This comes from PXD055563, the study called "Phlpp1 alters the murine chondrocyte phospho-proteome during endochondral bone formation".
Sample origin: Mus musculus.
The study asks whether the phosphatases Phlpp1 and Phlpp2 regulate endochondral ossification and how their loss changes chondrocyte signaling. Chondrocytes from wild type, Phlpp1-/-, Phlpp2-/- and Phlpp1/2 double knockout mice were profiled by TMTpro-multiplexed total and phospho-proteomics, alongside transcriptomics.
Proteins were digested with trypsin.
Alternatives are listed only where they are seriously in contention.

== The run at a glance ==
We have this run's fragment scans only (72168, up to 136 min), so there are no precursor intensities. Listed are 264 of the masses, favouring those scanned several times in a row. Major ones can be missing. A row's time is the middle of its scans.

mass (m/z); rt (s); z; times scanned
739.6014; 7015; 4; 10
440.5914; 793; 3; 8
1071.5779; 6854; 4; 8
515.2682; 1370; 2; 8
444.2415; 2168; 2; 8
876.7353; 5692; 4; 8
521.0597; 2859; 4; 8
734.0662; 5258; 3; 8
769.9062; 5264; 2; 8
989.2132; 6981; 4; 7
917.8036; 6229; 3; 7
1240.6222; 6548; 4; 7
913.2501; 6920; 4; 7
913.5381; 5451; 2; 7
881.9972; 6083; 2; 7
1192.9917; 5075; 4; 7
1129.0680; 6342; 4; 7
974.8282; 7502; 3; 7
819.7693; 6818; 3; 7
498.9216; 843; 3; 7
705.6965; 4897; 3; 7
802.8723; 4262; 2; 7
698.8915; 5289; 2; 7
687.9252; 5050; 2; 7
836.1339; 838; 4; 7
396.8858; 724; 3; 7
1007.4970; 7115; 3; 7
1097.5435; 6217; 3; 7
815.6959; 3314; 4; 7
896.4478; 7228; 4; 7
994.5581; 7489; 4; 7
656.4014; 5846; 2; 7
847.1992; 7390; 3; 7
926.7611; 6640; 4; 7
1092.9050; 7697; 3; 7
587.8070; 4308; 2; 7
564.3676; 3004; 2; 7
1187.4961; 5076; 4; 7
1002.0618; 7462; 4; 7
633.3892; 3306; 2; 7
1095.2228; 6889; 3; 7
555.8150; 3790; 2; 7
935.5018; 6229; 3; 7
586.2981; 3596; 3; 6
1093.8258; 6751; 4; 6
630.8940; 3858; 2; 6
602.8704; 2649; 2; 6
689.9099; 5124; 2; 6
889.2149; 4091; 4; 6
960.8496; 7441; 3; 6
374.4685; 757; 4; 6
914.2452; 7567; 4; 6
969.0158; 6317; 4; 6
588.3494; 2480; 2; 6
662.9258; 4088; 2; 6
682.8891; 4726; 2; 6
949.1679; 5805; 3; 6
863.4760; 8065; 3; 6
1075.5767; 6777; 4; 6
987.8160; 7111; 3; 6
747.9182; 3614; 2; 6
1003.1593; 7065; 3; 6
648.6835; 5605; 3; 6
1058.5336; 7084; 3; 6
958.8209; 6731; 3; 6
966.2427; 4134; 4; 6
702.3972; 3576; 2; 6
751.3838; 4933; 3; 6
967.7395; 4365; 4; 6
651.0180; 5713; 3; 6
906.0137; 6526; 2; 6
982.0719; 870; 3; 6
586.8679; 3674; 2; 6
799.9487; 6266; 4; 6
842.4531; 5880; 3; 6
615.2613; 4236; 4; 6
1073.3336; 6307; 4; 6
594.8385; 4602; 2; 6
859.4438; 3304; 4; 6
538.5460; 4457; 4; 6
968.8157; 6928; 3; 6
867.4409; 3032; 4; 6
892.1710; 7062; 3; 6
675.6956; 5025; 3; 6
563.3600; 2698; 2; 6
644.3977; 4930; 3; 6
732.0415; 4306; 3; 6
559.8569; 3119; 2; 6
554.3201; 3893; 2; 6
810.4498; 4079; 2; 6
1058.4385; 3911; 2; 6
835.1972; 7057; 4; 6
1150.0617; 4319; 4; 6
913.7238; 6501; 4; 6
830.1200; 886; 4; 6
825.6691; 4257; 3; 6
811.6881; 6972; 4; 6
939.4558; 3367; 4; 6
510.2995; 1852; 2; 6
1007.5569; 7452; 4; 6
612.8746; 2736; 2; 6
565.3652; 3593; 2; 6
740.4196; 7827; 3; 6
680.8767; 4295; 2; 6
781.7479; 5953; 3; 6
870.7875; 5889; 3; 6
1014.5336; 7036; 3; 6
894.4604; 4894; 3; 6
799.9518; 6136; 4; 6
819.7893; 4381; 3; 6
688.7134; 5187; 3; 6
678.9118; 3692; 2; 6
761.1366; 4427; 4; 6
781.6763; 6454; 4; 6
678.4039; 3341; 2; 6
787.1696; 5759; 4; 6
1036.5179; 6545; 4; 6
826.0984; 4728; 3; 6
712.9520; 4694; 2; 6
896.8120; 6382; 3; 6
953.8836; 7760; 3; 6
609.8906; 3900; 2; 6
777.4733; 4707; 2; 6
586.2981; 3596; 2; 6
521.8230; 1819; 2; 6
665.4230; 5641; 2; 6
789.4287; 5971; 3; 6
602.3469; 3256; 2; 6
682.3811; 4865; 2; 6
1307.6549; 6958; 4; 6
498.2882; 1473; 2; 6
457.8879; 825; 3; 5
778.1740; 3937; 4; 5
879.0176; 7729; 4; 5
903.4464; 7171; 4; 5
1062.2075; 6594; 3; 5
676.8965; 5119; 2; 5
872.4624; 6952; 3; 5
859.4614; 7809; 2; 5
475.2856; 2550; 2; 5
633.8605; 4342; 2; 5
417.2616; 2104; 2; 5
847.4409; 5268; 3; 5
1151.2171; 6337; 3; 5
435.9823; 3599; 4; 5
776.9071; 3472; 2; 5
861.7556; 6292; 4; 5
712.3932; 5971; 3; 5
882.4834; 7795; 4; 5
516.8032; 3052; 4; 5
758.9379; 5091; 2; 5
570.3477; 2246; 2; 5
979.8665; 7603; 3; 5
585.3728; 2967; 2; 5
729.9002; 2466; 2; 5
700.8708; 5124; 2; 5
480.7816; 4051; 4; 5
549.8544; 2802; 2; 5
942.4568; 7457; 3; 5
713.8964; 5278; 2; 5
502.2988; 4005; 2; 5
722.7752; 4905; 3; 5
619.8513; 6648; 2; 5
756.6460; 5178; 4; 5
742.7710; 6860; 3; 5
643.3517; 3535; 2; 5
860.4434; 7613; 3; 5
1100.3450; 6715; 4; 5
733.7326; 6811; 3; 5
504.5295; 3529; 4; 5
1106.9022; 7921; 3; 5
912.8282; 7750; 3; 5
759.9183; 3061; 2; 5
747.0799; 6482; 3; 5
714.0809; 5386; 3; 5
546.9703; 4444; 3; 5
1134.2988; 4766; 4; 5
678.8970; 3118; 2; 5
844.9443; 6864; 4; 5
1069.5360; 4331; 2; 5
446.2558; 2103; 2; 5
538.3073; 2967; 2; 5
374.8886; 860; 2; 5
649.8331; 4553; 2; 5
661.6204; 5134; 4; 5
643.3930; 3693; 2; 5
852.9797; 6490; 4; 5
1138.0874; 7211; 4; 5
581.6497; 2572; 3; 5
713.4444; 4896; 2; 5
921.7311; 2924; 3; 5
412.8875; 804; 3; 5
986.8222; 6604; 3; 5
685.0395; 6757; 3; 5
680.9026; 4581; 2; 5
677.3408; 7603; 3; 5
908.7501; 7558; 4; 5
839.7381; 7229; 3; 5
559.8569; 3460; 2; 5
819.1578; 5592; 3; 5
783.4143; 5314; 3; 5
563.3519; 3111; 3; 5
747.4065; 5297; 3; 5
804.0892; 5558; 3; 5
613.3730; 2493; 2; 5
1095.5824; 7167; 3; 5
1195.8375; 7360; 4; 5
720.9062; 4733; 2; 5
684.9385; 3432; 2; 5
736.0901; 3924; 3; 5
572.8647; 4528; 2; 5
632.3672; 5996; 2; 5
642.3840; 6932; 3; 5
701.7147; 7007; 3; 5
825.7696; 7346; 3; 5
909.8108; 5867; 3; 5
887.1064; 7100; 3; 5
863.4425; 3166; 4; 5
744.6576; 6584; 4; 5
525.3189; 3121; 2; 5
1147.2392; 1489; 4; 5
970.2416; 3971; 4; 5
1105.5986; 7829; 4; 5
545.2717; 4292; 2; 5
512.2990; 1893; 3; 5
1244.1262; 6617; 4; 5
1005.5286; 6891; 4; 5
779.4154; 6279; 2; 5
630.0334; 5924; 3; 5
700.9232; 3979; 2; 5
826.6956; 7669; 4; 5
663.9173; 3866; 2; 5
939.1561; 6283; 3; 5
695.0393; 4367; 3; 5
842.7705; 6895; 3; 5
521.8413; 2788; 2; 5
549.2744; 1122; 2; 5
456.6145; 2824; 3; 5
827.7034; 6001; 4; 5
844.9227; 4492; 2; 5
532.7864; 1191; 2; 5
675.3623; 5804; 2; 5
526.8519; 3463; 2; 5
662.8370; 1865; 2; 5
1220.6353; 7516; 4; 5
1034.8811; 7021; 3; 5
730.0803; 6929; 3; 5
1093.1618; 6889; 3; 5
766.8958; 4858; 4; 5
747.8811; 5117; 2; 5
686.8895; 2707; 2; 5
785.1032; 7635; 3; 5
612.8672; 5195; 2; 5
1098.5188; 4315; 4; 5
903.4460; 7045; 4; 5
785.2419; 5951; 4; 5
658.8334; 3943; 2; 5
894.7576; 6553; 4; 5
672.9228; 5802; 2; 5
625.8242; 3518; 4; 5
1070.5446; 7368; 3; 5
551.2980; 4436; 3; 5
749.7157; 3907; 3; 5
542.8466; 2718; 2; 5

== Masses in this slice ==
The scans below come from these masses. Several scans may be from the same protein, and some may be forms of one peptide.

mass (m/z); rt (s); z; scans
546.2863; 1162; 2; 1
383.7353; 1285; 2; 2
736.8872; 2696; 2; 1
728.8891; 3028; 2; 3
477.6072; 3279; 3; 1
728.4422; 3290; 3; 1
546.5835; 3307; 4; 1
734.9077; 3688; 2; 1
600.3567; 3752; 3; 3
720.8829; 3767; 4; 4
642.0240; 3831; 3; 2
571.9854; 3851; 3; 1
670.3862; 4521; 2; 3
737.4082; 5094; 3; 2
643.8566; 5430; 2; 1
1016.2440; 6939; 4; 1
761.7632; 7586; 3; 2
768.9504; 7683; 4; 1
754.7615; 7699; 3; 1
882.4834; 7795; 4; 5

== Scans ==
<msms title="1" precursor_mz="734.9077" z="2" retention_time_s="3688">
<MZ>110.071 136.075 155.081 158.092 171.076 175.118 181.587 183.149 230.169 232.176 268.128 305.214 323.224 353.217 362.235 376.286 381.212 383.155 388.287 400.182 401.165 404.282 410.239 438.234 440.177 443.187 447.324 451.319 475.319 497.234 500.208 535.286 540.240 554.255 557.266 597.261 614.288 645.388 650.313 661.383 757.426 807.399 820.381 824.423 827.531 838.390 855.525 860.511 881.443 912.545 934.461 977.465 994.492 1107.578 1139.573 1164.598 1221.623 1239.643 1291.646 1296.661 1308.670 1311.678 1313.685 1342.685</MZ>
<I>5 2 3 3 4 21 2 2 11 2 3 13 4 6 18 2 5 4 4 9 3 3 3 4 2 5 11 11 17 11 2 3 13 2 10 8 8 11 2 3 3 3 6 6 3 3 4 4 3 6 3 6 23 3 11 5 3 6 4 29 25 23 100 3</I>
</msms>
Candidate peptides:
- (tmtpro)-GLP(ox)GPLGPP(ox)GDR - 75%
Source protein: Collagen, type IX, alpha 3 (Col9a3, A2ACT7), if the peptide is right
Peak annotations: 158.092: y1-NH3, 175.118: y1, 268.128: P(ox)GP internal, 305.214: cleaved tag, 362.235: b1, 381.212: LP(ox)GP internal, 383.155: PP(ox)GD internal, 438.234: P(ox)GPLG internal, 443.187: y4-NH3, 447.324: a2, 475.319: b2, 535.286: P(ox)GPLGP internal, 540.240: y5-NH3, 557.266: y5, 597.261: y6-NH3, 614.288: y6, 645.388: b4, 807.399: y8-NH3, 824.423: y8, 827.531: a6, 855.525: b6, 881.443: y9, 912.545: b7, 977.465: y10-NH3, 994.492: y10, 1107.578: y11

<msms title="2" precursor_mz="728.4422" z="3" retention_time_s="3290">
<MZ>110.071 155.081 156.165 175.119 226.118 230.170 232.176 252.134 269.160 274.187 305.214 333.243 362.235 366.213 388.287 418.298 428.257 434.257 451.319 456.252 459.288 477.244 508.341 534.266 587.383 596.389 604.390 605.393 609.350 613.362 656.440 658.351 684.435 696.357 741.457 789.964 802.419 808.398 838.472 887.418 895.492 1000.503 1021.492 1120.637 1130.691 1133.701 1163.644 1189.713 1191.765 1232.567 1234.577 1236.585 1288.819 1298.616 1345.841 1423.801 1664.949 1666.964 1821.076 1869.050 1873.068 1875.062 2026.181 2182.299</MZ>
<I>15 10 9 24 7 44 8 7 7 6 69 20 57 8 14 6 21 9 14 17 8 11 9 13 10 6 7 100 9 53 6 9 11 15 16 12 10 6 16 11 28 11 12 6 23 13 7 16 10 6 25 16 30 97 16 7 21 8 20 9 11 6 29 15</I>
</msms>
Candidate peptides:
- (tmtpro)-GPPGPQGPPGK(tmtpro)PGK(tmtpro) - 99%
Source protein: Collagen, type IX, alpha 3 (Col9a3, A2ACT7)
Peak annotations: 252.134: PPG internal, 305.214: cleaved tag, 362.235: b1, 451.319: y1, 459.288: b2, 477.244: PPGPQ internal, 508.341: y2, 534.266: PPGPQG internal, 587.383: y3-H2O, 596.389: y6²⁺, 605.393: y3, 613.362: b4, 684.435: PPGK(tmtpro) internal, 741.457: PGK(tmtpro)PG internal, 789.964: b11²⁺, 838.472: b6, 895.492: b7, 1191.765: y6, 1288.819: y7, 1345.841: y8

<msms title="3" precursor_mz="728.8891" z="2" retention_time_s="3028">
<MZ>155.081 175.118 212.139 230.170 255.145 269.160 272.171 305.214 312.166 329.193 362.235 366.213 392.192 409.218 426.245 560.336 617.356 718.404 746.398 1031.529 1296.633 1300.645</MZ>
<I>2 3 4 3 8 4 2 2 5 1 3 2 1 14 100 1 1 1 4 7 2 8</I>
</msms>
Candidate peptides:
- (tmtpro)-GPTGELGDPGPR - 99%
Source protein: Collagen, type IX, alpha 3 (Col9a3, A2ACT7)
Peak annotations: 155.081: PG internal, 175.118: y1, 255.145: y2-NH3, 272.171: y2, 305.214: cleaved tag, 312.166: y3-NH3, 329.193: y3, 362.235: b1, 409.218: y4-NH3, 426.245: y4, 560.336: b3, 617.356: b4, 718.404: a5, 746.398: b5, 1031.529: b8

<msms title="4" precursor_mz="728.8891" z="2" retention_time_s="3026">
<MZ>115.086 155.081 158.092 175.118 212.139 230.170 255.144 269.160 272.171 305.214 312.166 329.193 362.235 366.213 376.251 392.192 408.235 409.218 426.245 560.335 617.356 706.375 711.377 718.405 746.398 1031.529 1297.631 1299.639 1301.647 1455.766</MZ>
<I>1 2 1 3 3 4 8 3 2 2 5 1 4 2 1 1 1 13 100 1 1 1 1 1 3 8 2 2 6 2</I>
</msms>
Same precursor as scan 3 and at about the same time. The peaks in common include that scan's b3, b4, b5, b8, y1, y2, y3 and y4.
Candidate peptides:
- (tmtpro)-GPTGELGDPGPR - 99%
Source protein: Collagen, type IX, alpha 3 (Col9a3, A2ACT7)
Peak annotations: 155.081: PG internal, 158.092: y1-NH3, 175.118: y1, 255.144: y2-NH3, 272.171: y2, 305.214: cleaved tag, 312.166: y3-NH3, 329.193: y3, 362.235: b1, 408.235: y4-H2O, 409.218: y4-NH3, 426.245: y4, 560.335: b3, 617.356: b4, 711.377: y7, 718.405: a5, 746.398: b5, 1031.529: b8

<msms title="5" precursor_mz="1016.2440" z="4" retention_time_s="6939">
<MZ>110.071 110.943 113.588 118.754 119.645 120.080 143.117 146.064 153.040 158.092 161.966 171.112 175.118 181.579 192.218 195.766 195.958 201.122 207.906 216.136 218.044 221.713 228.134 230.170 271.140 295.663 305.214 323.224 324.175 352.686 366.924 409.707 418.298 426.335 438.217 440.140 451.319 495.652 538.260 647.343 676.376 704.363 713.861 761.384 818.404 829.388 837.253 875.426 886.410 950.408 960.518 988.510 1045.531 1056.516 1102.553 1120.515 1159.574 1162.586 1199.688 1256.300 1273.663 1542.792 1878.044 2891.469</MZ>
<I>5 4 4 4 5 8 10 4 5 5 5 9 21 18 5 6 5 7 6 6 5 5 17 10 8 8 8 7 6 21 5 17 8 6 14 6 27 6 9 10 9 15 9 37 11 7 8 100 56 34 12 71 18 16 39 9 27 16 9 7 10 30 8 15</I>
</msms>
Candidate peptides:
- (tmtpro)-GGEQAIK(tmtpro)EGGAGGGFGSPM(ox)DIFDM(ox)FFGGGGRMQR - 60%
Source protein: DnaJ homolog subfamily A member 1 (Dnaja1, P63037), if the peptide is right
Peak annotations: 120.080: Imm-F, 158.092: y1-NH3, 175.118: y1, 295.663: y4²⁺, 305.214: cleaved tag, 324.175: y5²⁺, 352.686: y6²⁺, 409.707: y8²⁺, 647.343: y5, 704.363: y6, 761.384: y7, 818.404: y8

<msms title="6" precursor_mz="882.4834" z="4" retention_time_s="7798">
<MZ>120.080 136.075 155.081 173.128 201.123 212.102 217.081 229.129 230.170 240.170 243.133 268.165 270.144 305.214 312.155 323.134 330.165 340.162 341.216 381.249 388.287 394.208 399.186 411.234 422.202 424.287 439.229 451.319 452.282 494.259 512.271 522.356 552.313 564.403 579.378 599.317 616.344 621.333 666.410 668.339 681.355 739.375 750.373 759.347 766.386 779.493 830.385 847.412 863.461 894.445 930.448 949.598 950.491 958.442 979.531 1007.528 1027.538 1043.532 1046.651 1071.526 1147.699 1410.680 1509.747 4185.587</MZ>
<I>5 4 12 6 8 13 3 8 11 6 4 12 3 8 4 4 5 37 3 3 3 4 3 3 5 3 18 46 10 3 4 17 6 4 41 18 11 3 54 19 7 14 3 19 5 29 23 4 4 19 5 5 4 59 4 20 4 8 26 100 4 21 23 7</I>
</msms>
Candidate peptides:
- (tmtpro)-FM(ox)C(cam)AQLPNQVLESISIIDTPGILSGAK(tmtpro) - 99%
Source protein: EH domain-containing protein 2 (Ehd2, Q8BH64)
Peak annotations: 120.080: Imm-F, 155.081: PG internal, 173.128: SI-CO internal, 201.123: SI internal, 212.102: PN internal, 217.081: ES internal, 243.133: LE internal, 268.165: PGI internal, 305.214: cleaved tag, 312.155: LES-H2O internal, 330.165: LES internal, 340.162: PNQ internal, 341.216: QVL internal, 381.249: y5-H2O²⁺, 424.287: a1, 439.229: PNQV internal, 451.319: y1, 452.282: b1, 522.356: y2, 552.313: PNQVL internal, 579.378: y3, 599.317: b2, 666.410: y4, 681.355: PNQVLE internal, 759.347: b3, 766.386: b4-CH4SO, 779.493: y5, 830.385: b4, 894.445: b5-CH4SO, 930.448: a5, 949.598: y7, 958.442: b5, 1007.528: b6-CH4SO, 1043.532: a6, 1046.651: y8, 1071.526: b6, 1147.699: y9, 1410.680: b9, 1509.747: b10

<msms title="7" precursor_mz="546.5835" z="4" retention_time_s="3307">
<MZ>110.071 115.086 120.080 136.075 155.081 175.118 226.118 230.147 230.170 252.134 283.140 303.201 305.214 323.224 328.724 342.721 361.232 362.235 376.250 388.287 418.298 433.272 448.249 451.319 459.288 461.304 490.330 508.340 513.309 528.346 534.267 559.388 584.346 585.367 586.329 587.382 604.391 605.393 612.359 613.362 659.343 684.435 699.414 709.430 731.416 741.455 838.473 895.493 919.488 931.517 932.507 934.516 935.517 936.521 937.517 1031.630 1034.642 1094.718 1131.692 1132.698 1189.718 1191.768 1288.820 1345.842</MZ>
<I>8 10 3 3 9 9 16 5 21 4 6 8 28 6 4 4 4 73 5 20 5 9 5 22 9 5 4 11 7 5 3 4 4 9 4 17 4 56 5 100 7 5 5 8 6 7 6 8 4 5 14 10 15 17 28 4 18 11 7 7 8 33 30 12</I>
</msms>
Same neutral mass as scan 2, in a different charge state and at about the same time. Recurring here: that scan's b6, b7, y1, y2, y3, y6, y7 and y8.
Candidate peptides:
- (tmtpro)-GPPGPQGPPGK(tmtpro)PGK(tmtpro) - 99%
Source protein: Collagen, type IX, alpha 3 (Col9a3, A2ACT7)
Peak annotations: 155.081: PG internal, 226.118: PQ internal, 252.134: PPG internal, 283.140: GPQ internal, 303.201: y3²⁺, 305.214: cleaved tag, 362.235: b1, 451.319: y1, 459.288: b2, 490.330: y2-H2O, 508.340: y2, 528.346: a3, 534.267: PPGPQG internal, 585.367: a4, 587.382: y3-H2O, 605.393: y3, 613.362: b4, 684.435: PPGK(tmtpro) internal, 741.455: PGK(tmtpro)PG internal, 838.473: b6, 895.493: b7, 1094.718: y5, 1191.768: y6, 1288.820: y7, 1345.842: y8

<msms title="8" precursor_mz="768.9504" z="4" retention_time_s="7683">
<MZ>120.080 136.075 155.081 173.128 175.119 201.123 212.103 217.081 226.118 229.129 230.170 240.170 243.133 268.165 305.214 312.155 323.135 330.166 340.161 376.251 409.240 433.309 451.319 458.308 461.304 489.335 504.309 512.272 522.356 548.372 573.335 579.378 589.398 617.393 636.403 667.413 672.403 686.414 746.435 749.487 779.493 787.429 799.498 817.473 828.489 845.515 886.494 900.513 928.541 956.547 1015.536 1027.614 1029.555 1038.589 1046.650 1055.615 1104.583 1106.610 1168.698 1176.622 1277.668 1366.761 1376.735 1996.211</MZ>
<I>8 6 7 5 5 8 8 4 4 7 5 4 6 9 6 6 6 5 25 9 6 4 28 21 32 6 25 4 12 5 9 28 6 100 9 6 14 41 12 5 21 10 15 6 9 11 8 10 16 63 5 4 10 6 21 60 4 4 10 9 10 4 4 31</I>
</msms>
Relative to scan 6, this peptide measures about 454.13 Da lighter. Recurring here: that scan's y1, y2, y3, y5 and y8. Moved by the same mass: that scan's b4 to 376.251 (b1 here), b5 to 504.309 (b2 here), b6 to 617.393 (b3 here), b9 to 956.547 (b6 here), b10 to 1055.615 (b7 here).
Candidate peptides:
- (tmtpro)-AQLPNQVLESISIIDTPGILSGAK(tmtpro) - 99%
Source protein: EH domain-containing protein 2 (Ehd2, Q8BH64)
Peak annotations: 155.081: PG internal, 173.128: SI-CO internal, 201.123: SI internal, 212.103: PN internal, 217.081: ES internal, 243.133: LE internal, 268.165: PGI internal, 305.214: cleaved tag, 312.155: LES-H2O internal, 330.166: LES internal, 340.161: PNQ internal, 376.251: b1, 433.309: y1-H2O, 451.319: y1, 504.309: b2, 522.356: y2, 579.378: y3, 589.398: a3, 617.393: b3, 779.493: y5, 828.489: b5, 956.547: b6, 1027.614: a7, 1038.589: b7-NH3, 1046.650: y8, 1055.615: b7, 1168.698: b8, 1366.761: b10-H2O

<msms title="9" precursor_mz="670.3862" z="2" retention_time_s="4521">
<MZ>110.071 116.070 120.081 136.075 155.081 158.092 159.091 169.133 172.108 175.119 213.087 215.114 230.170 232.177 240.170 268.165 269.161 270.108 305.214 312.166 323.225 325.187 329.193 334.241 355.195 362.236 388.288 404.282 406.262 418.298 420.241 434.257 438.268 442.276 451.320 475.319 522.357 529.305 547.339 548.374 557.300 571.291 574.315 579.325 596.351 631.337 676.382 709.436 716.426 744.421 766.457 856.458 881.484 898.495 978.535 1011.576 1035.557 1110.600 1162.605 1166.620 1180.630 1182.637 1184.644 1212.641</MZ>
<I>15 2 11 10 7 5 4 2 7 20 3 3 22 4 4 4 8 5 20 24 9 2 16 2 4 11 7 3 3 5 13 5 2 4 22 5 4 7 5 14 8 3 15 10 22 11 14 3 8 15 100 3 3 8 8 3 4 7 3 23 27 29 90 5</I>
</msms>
Candidate peptides:
- (tmtpro)-GPN(deam)GLPGLPGR - 99%
Source protein: Collagen, type IX, alpha 3 (Col9a3, A2ACT7)
Peak annotations: 158.092: y1-NH3, 175.119: y1, 215.114: y2-NH3, 268.165: GLP internal, 270.108: PN(deam)G internal, 305.214: cleaved tag, 312.166: y3-NH3, 325.187: GLPG internal, 329.193: y3, 334.241: a1, 362.236: b1, 442.276: y4, 574.315: b3, 579.325: y6-NH3, 596.351: y6, 631.337: b4, 709.436: y7, 716.426: a5, 744.421: b5, 766.457: y8, 881.484: y9, 898.495: b7, 978.535: y10, 1011.576: b8

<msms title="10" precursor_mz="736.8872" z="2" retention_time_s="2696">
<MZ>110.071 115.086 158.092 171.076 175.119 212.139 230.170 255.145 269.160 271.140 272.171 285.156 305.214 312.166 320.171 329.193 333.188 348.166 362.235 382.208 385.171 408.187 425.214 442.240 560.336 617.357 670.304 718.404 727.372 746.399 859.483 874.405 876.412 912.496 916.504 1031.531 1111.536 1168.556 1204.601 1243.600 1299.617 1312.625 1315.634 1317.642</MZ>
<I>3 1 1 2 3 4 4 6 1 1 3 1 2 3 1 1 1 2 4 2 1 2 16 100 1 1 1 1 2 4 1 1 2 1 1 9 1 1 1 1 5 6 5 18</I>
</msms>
Against scan 3, the neutral mass is about 16.00 Da heavier. Recurring here: scan 3's b1, b3, b4, b5, b8, y1, y2 and y3. Shifted by that mass: that scan's y4 to 442.240.
Candidate peptides:
- (tmtpro)-GPTGELGDP(ox)GPR - 90%
Source protein: Collagen, type IX, alpha 3 (Col9a3, A2ACT7)
Peak annotations: 158.092: y1-NH3, 171.076: P(ox)G internal, 175.119: y1, 255.145: y2-NH3, 272.171: y2, 305.214: cleaved tag, 312.166: y3-NH3, 329.193: y3, 362.235: b1, 385.171: PTGE internal, 425.214: y4-NH3, 442.240: y4, 560.336: b3, 617.357: b4, 718.404: a5, 727.372: y7, 746.399: b5, 859.483: b6, 916.504: b7, 1031.531: b8, 1111.536: y11

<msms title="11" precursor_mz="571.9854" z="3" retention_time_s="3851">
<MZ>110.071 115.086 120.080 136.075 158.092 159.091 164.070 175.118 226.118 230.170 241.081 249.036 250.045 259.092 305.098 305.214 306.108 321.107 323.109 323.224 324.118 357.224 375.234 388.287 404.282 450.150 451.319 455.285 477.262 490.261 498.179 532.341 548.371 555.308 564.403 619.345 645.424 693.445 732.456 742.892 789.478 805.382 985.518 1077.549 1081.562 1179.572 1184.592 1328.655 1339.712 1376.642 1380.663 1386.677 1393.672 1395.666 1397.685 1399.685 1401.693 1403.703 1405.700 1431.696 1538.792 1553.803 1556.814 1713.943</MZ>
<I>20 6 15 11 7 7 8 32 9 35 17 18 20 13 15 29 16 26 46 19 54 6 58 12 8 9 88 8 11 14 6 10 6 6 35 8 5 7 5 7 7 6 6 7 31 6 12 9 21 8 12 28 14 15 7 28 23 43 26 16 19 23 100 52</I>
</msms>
Candidate peptides:
- (tmtpro)-GDK(tmtpro)WEDLSR - 90%
Source protein: Translation initiation factor eIF2B subunit gamma (Eif2b3, B1AUN2)
Peak annotations: 158.092: y1-NH3, 159.091: Imm-W, 175.118: y1, 305.214: cleaved tag, 357.224: y3-H2O, 375.234: y3, 455.285: b3²⁺, 477.262: b2, 490.261: y4, 619.345: y7²⁺, 805.382: y6, 1339.712: b6, 1713.943: precursor

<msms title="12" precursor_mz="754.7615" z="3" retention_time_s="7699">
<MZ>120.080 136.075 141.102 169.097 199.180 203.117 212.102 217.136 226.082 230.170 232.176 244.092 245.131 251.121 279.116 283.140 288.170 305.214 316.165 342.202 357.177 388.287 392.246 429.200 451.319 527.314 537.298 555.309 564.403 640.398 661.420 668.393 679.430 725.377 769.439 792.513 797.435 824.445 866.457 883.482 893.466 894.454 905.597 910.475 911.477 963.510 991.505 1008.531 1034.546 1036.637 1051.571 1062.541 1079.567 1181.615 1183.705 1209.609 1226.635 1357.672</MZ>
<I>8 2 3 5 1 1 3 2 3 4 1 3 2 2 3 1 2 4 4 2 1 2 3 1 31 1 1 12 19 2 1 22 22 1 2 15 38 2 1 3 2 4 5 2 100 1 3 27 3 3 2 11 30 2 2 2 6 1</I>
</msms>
Candidate peptides:
- (tmtpro)-SYLENPAFMLLDLK(tmtpro) - 99%
Source protein: Lipoamide acyltransferase component of branched-chain alpha-keto acid dehydrogenase complex, mitochondrial (Dbt, P53395)
Peak annotations: 120.080: Imm-F, 136.075: Imm-Y, 141.102: PA-CO internal, 169.097: PA internal, 212.102: NP internal, 217.136: ML-CO internal, 226.082: EN-H2O internal, 244.092: EN internal, 245.131: ML internal, 251.121: FM-CO internal, 279.116: FM internal, 283.140: NPA internal, 305.214: cleaved tag, 316.165: PAF internal, 342.202: LLD internal, 357.177: LEN internal, 392.246: b1, 451.319: y1, 527.314: a2, 537.298: b2-H2O, 555.309: b2, 564.403: y2, 640.398: a3, 661.420: y3-H2O, 668.393: b3, 679.430: y3, 769.439: a4, 792.513: y4, 797.435: b4, 883.482: a5, 893.466: b5-H2O, 894.454: b5-NH3, 905.597: y5, 911.477: b5, 991.505: b6-NH3, 1008.531: b6, 1036.637: y6, 1051.571: a7, 1062.541: b7-NH3, 1079.567: b7, 1183.705: y7, 1209.609: b8-NH3, 1226.635: b8, 1357.672: b9

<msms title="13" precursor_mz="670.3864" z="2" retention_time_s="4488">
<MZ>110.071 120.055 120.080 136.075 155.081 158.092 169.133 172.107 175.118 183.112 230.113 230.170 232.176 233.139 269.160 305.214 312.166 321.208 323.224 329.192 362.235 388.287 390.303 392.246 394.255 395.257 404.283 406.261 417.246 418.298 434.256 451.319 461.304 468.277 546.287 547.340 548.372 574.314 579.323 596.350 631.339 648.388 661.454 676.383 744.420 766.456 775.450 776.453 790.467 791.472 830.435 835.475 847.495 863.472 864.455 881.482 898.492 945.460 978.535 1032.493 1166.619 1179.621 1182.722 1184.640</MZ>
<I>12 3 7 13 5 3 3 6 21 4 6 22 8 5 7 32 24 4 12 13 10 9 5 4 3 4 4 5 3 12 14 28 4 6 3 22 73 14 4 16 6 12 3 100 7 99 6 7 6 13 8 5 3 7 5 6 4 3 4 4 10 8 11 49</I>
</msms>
The same precursor as scan 9. Recurring here: that scan's b5, b7, y1, y3, y6, y8, y9 and y10.
Candidate peptides:
- (tmtpro)-GPN(deam)GLPGLPGR - 99%
Source protein: Collagen, type IX, alpha 3 (Col9a3, A2ACT7)
Peak annotations: 158.092: y1-NH3, 175.118: y1, 305.214: cleaved tag, 312.166: y3-NH3, 329.192: y3, 362.235: b1, 574.314: b3, 579.323: y6-NH3, 596.350: y6, 631.339: b4, 744.420: b5, 766.456: y8, 864.455: y9-NH3, 881.482: y9, 898.492: b7, 978.535: y10

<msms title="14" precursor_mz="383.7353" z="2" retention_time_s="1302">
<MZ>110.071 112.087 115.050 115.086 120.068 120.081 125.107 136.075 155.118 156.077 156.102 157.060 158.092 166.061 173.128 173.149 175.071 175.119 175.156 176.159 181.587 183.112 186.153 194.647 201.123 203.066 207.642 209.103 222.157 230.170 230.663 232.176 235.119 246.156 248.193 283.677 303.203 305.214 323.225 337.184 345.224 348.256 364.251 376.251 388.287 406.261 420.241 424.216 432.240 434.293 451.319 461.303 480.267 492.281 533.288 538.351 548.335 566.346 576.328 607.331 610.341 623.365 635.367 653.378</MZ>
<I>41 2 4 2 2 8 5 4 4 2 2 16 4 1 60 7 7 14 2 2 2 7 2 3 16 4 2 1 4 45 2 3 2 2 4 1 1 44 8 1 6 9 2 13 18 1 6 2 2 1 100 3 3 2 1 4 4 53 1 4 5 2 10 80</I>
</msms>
Candidate peptides: unidentified

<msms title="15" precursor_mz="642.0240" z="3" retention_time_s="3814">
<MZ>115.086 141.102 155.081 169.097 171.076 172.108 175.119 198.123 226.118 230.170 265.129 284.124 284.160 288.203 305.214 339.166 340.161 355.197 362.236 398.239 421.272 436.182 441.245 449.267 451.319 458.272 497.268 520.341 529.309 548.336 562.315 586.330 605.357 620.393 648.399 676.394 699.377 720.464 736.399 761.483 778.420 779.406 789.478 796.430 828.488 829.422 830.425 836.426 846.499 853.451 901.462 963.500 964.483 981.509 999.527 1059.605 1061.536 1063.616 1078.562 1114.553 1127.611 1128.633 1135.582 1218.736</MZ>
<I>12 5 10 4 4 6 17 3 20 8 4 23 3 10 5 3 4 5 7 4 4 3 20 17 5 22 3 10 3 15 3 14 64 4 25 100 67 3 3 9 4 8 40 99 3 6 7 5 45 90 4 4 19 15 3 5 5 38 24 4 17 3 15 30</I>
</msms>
Candidate peptides:
- (tmtpro)-GSVGALGPQGPP(ox)GAP(ox)GIR - 75%
Source protein: Collagen, type IX, alpha 3 (Col9a3, A2ACT7), if the peptide is right
Peak annotations: 155.081: GP internal, 171.076: P(ox)G internal, 175.119: y1, 198.123: PQ-CO internal, 226.118: PQ internal, 284.160: P(ox)GI internal, 288.203: y2, 305.214: cleaved tag, 339.166: PP(ox)GA internal, 340.161: GPQG internal, 355.197: AP(ox)GI internal, 362.236: b1, 421.272: a2, 441.245: y4-NH3, 449.267: b2, 458.272: y4, 520.341: a3, 529.309: y5, 548.336: b3, 586.330: y6, 605.357: b4, 648.399: a5, 676.394: b5, 699.377: y7, 761.483: a6, 779.406: y8-NH3, 789.478: b6, 796.430: y8, 828.488: b7-H2O, 836.426: y9-NH3, 846.499: b7, 853.451: y9, 964.483: y10-NH3, 981.509: y10, 1061.536: y11-NH3, 1078.562: y11, 1128.633: b10, 1135.582: y12

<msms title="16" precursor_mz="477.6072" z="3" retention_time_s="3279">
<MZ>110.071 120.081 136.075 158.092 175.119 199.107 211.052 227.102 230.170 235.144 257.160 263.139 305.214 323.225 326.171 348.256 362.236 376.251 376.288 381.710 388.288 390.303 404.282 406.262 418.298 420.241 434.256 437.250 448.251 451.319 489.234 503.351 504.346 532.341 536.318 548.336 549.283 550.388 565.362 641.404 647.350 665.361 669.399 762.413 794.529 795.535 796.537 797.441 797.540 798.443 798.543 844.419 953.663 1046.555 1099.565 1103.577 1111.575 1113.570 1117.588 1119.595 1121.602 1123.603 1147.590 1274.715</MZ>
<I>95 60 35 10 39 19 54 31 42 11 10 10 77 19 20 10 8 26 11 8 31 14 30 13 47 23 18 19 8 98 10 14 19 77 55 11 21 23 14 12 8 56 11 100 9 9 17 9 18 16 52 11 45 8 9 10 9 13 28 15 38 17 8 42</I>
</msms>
Candidate peptides:
- (tmtpro)-LNHPEVYVR - 99%
Source protein: Serine/threonine-protein kinase SMG1 (Smg1, Q8BKX6)
Peak annotations: 110.071: Imm-H, 136.075: Imm-Y, 158.092: y1-NH3, 175.119: y1, 257.160: y2-NH3, 305.214: cleaved tag, 326.171: PEV internal, 381.710: y6²⁺, 390.303: a1, 418.298: b1, 437.250: y3, 448.251: b5²⁺, 489.234: PEVY internal, 504.346: a2, 532.341: b2, 536.318: y4, 641.404: a3, 647.350: y5-H2O, 665.361: y5, 669.399: b3, 762.413: y6

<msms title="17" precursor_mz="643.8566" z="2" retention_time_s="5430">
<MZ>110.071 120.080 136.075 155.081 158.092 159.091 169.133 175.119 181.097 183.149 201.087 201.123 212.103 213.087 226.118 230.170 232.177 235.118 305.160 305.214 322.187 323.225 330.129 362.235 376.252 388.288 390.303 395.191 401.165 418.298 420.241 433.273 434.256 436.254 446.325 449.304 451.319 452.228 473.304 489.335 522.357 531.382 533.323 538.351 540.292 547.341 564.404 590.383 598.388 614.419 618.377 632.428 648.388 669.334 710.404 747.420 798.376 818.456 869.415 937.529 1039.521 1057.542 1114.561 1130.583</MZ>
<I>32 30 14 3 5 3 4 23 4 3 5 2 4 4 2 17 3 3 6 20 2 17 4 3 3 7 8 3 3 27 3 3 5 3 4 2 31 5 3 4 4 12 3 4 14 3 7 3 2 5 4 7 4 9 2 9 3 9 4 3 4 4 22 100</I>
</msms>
Candidate peptides:
- (tmtpro)-LAEEAFFR - 99%
Source protein: Furin (Furin, P23188)
Peak annotations: 120.080: Imm-F, 158.092: y1-NH3, 175.119: y1, 305.160: y2-NH3, 305.214: cleaved tag, 322.187: y2, 330.129: AEE internal, 390.303: a1, 401.165: AEEA internal, 418.298: b1, 452.228: y3-NH3, 489.335: b2, 540.292: y4, 590.383: a3, 618.377: b3, 669.334: y5, 747.420: b4, 798.376: y6, 818.456: b5, 869.415: y7

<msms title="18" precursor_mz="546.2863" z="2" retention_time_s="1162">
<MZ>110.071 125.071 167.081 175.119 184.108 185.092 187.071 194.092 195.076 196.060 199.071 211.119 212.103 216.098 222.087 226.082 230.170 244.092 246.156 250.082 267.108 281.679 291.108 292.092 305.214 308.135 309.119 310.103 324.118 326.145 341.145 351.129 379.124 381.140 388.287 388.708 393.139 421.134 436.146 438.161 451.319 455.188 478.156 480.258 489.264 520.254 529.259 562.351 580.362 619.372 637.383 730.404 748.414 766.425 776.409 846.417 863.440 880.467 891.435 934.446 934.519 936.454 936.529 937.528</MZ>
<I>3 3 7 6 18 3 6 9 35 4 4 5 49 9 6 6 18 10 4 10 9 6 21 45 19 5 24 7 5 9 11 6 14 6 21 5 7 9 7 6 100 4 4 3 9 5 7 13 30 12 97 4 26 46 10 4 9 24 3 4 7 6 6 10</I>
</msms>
Candidate peptides:
- NPNEGEK(tmtpro) - 99%
Source protein: DnaJ homolog subfamily A member 1 (Dnaja1, P63037)
Peak annotations: 184.108: a2, 187.071: EG internal, 194.092: b2-H2O, 195.076: b2-NH3, 212.103: b2, 216.098: NE-CO internal, 226.082: NE-H2O internal, 244.092: NE internal, 305.214: cleaved tag, 308.135: b3-H2O, 309.119: b3-NH3, 326.145: b3, 341.145: PNE internal, 438.161: b4-NH3, 451.319: y1, 455.188: b4, 480.258: y6-H2O²⁺, 489.264: y6²⁺, 562.351: y2-H2O, 580.362: y2, 619.372: y3-H2O, 637.383: y3, 748.414: y4-H2O, 766.425: y4, 863.440: y5-NH3, 880.467: y5

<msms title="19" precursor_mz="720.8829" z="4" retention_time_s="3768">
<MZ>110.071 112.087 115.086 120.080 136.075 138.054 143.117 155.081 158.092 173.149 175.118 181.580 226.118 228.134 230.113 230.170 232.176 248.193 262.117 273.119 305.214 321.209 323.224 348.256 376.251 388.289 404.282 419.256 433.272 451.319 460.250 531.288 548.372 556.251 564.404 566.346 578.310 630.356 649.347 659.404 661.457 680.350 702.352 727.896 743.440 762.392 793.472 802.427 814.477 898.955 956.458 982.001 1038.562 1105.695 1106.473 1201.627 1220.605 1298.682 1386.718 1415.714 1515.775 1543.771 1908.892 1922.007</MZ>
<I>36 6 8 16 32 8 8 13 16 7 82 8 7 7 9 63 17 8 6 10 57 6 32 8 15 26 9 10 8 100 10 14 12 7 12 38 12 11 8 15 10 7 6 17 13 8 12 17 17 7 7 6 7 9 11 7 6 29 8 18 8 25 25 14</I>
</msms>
Candidate peptides:
- (tmtpro)-VTQSYARSTAVMSMVGYIIGLGDR via the M+1 peak - 90%
Source protein: Serine/threonine-protein kinase SMG1 (Smg1, Q8BKX6)
Peak annotations: 112.087: Imm-R-NH3, 136.075: Imm-Y, 158.092: y1-NH3, 175.118: y1, 228.134: GLG internal, 273.119: y2-NH3, 305.214: cleaved tag, 404.282: b1, 460.250: y4, 630.356: y6, 743.440: y7, 1201.627: b20-H2O²⁺

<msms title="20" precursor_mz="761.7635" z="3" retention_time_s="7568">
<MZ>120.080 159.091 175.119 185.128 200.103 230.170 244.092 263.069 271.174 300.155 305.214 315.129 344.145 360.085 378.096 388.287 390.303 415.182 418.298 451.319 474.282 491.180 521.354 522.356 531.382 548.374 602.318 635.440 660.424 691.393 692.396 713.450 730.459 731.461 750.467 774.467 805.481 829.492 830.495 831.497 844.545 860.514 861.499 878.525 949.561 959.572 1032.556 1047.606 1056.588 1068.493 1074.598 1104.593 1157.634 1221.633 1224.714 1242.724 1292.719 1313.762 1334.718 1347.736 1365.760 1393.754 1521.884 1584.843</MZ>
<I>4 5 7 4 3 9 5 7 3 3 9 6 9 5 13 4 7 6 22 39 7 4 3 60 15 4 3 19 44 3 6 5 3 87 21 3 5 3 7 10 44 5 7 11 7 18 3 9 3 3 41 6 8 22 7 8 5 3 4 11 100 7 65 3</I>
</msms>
Candidate peptides:
- (tmtpro)-LLEALDDM(ox)LAQDIAK(tmtpro) - 99%
Source protein: EH domain-containing protein 2 (Ehd2, Q8BH64)
Peak annotations: 185.128: AL internal, 200.103: AQ internal, 244.092: QD internal, 263.069: DM(ox) internal, 300.155: ALD internal, 305.214: cleaved tag, 315.129: AQD internal, 344.145: LDD internal, 378.096: DDM(ox) internal, 390.303: a1, 415.182: ALDD internal, 418.298: b1, 451.319: y1, 491.180: LDDM(ox) internal, 522.356: y2, 531.382: b2, 635.440: y3, 660.424: b3, 713.450: b4-H2O, 731.461: b4, 750.467: y4, 844.545: b5, 860.514: y5-H2O, 861.499: y5-NH3, 878.525: y5, 949.561: y6, 959.572: b6, 1056.588: b7-H2O, 1074.598: b7, 1157.634: b8-CH4SO, 1221.633: b8, 1334.718: b9, 1584.843: b12-CH4SO

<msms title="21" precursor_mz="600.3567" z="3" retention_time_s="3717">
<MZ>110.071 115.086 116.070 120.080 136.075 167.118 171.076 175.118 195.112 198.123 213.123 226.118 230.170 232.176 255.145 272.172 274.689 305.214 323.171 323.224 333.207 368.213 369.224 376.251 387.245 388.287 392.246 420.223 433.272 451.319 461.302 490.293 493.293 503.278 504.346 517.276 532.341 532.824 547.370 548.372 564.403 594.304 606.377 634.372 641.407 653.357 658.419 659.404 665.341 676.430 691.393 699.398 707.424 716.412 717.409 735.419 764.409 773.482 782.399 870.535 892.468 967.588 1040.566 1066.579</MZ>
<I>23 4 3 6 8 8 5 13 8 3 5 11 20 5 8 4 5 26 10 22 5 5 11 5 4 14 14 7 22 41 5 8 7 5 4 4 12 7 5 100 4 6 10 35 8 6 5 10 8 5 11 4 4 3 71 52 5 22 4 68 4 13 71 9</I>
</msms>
Candidate peptides:
- (tmtpro)-SEITPPPPQPK(tmtpro) - 99%
Source protein: Lipoamide acyltransferase component of branched-chain alpha-keto acid dehydrogenase complex, mitochondrial (Dbt, P53395)
Peak annotations: 167.118: PP-CO internal, 195.112: PP internal, 198.123: PQ-CO internal, 226.118: PQ internal, 274.689: y2²⁺, 305.214: cleaved tag, 323.171: PPQ internal, 387.245: y4²⁺, 392.246: b1, 420.223: PPPQ internal, 451.319: y1, 493.293: a2, 503.278: b2-H2O, 517.276: PPPPQ internal, 532.824: y7²⁺, 548.372: y2, 606.377: a3, 634.372: b3, 658.419: y3-H2O, 659.404: y3-NH3, 676.430: y3, 707.424: a4, 717.409: b4-H2O, 735.419: b4, 773.482: y4, 870.535: y5, 967.588: y6

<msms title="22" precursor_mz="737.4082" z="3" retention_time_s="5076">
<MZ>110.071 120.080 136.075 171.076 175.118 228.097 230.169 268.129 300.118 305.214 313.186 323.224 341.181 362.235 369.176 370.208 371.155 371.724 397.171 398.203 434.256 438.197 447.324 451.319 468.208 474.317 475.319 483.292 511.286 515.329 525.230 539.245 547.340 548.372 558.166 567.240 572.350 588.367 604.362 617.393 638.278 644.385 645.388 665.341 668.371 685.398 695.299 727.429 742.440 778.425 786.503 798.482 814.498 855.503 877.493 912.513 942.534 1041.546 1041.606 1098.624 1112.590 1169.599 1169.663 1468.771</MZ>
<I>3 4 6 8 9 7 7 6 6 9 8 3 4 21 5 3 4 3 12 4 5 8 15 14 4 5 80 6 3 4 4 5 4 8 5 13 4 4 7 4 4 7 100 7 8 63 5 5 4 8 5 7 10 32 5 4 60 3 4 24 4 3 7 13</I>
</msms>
Candidate peptides:
- (tmtpro)-GLP(ox)GPP(ox)GEAGVSGLP(ox)GGIGLR - 75%
Source protein: Collagen, type IX, alpha 3 (Col9a3, A2ACT7), if the peptide is right
Peak annotations: 171.076: P(ox)G internal, 175.118: y1, 228.097: P(ox)GG internal, 268.129: P(ox)GP internal, 300.118: P(ox)GE internal, 305.214: cleaved tag, 341.181: GLP(ox)G internal, 362.235: b1, 371.155: P(ox)GEA internal, 397.171: PP(ox)GE internal, 398.203: P(ox)GGIG internal, 438.197: P(ox)GPP(ox)G internal, 447.324: a2, 468.208: PP(ox)GEA internal, 475.319: b2, 511.286: P(ox)GGIGL internal, 515.329: y5, 525.230: PP(ox)GEAG internal, 567.240: P(ox)GPP(ox)GE internal, 572.350: y6, 588.367: b3, 617.393: a4, 645.388: b4, 668.371: y7-NH3, 685.398: y7, 742.440: b5, 798.482: y8, 912.513: b7, 942.534: y10, 1041.546: b8, 1041.606: y11, 1098.624: y12, 1112.590: b9, 1169.599: b10, 1169.663: y13, 1468.771: y16

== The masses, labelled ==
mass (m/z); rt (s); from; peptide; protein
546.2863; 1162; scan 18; NPNEGEK(tmtpro); Dnaja1
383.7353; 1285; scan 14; unassigned; -
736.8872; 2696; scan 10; (tmtpro)-GPTGELGDP(ox)GPR; Col9a3
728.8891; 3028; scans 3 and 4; (tmtpro)-GPTGELGDPGPR; Col9a3
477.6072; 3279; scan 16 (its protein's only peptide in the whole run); (tmtpro)-LNHPEVYVR; Smg1 (rests on one peptide)
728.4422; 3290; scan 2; (tmtpro)-GPPGPQGPPGK(tmtpro)PGK(tmtpro); Col9a3
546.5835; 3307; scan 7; (tmtpro)-GPPGPQGPPGK(tmtpro)PGK(tmtpro); Col9a3
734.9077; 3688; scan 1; (tmtpro)-GLP(ox)GPLGPP(ox)GDR (uncertain); Col9a3, if the peptide is right
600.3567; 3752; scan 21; (tmtpro)-SEITPPPPQPK(tmtpro); Dbt
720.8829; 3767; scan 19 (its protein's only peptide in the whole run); (tmtpro)-VTQSYARSTAVMSMVGYIIGLGDR via the M+1 peak; Smg1 (rests on one peptide)
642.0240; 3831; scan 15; (tmtpro)-GSVGALGPQGPP(ox)GAP(ox)GIR (uncertain); Col9a3, if the peptide is right
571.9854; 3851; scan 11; (tmtpro)-GDK(tmtpro)WEDLSR; Eif2b3
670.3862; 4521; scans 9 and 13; (tmtpro)-GPN(deam)GLPGLPGR; Col9a3
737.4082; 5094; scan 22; (tmtpro)-GLP(ox)GPP(ox)GEAGVSGLP(ox)GGIGLR (uncertain); Col9a3, if the peptide is right
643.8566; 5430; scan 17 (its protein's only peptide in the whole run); (tmtpro)-LAEEAFFR; Furin (rests on one peptide)
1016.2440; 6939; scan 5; (tmtpro)-GGEQAIK(tmtpro)EGGAGGGFGSPM(ox)DIFDM(ox)FFGGGGRMQR (uncertain); Dnaja1, if the peptide is right
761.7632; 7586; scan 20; (tmtpro)-LLEALDDM(ox)LAQDIAK(tmtpro); Ehd2
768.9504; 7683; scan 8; (tmtpro)-AQLPNQVLESISIIDTPGILSGAK(tmtpro); Ehd2
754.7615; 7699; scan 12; (tmtpro)-SYLENPAFMLLDLK(tmtpro); Dbt
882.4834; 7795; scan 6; (tmtpro)-FM(ox)C(cam)AQLPNQVLESISIIDTPGILSGAK(tmtpro); Ehd2

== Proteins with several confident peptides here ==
- Scans 2, 3, 4, 7, 9, 10 and 13: 3 peptides of Collagen, type IX, alpha 3 (Col9a3, A2ACT7). These scans cover residues 28-41, 327-337 and 580-591 of its 680 residues. Scans 1, 15 and 22 may belong here too.
- Scans 6, 8 and 20: 3 peptides of EH domain-containing protein 2 (Ehd2, Q8BH64). These scans cover residues 136-162 and 378-392 of its 543 residues.
- Scans 12 and 21: 2 peptides of Lipoamide acyltransferase component of branched-chain alpha-keto acid dehydrogenase complex, mitochondrial (Dbt, P53395). These scans cover residues 223-233 and 469-482 of its 482 residues.
- Scans 16 and 19: 2 peptides of Serine/threonine-protein kinase SMG1 (Smg1, Q8BKX6). These scans cover residues 1828-1836 and 2311-2334 of its 3658 residues.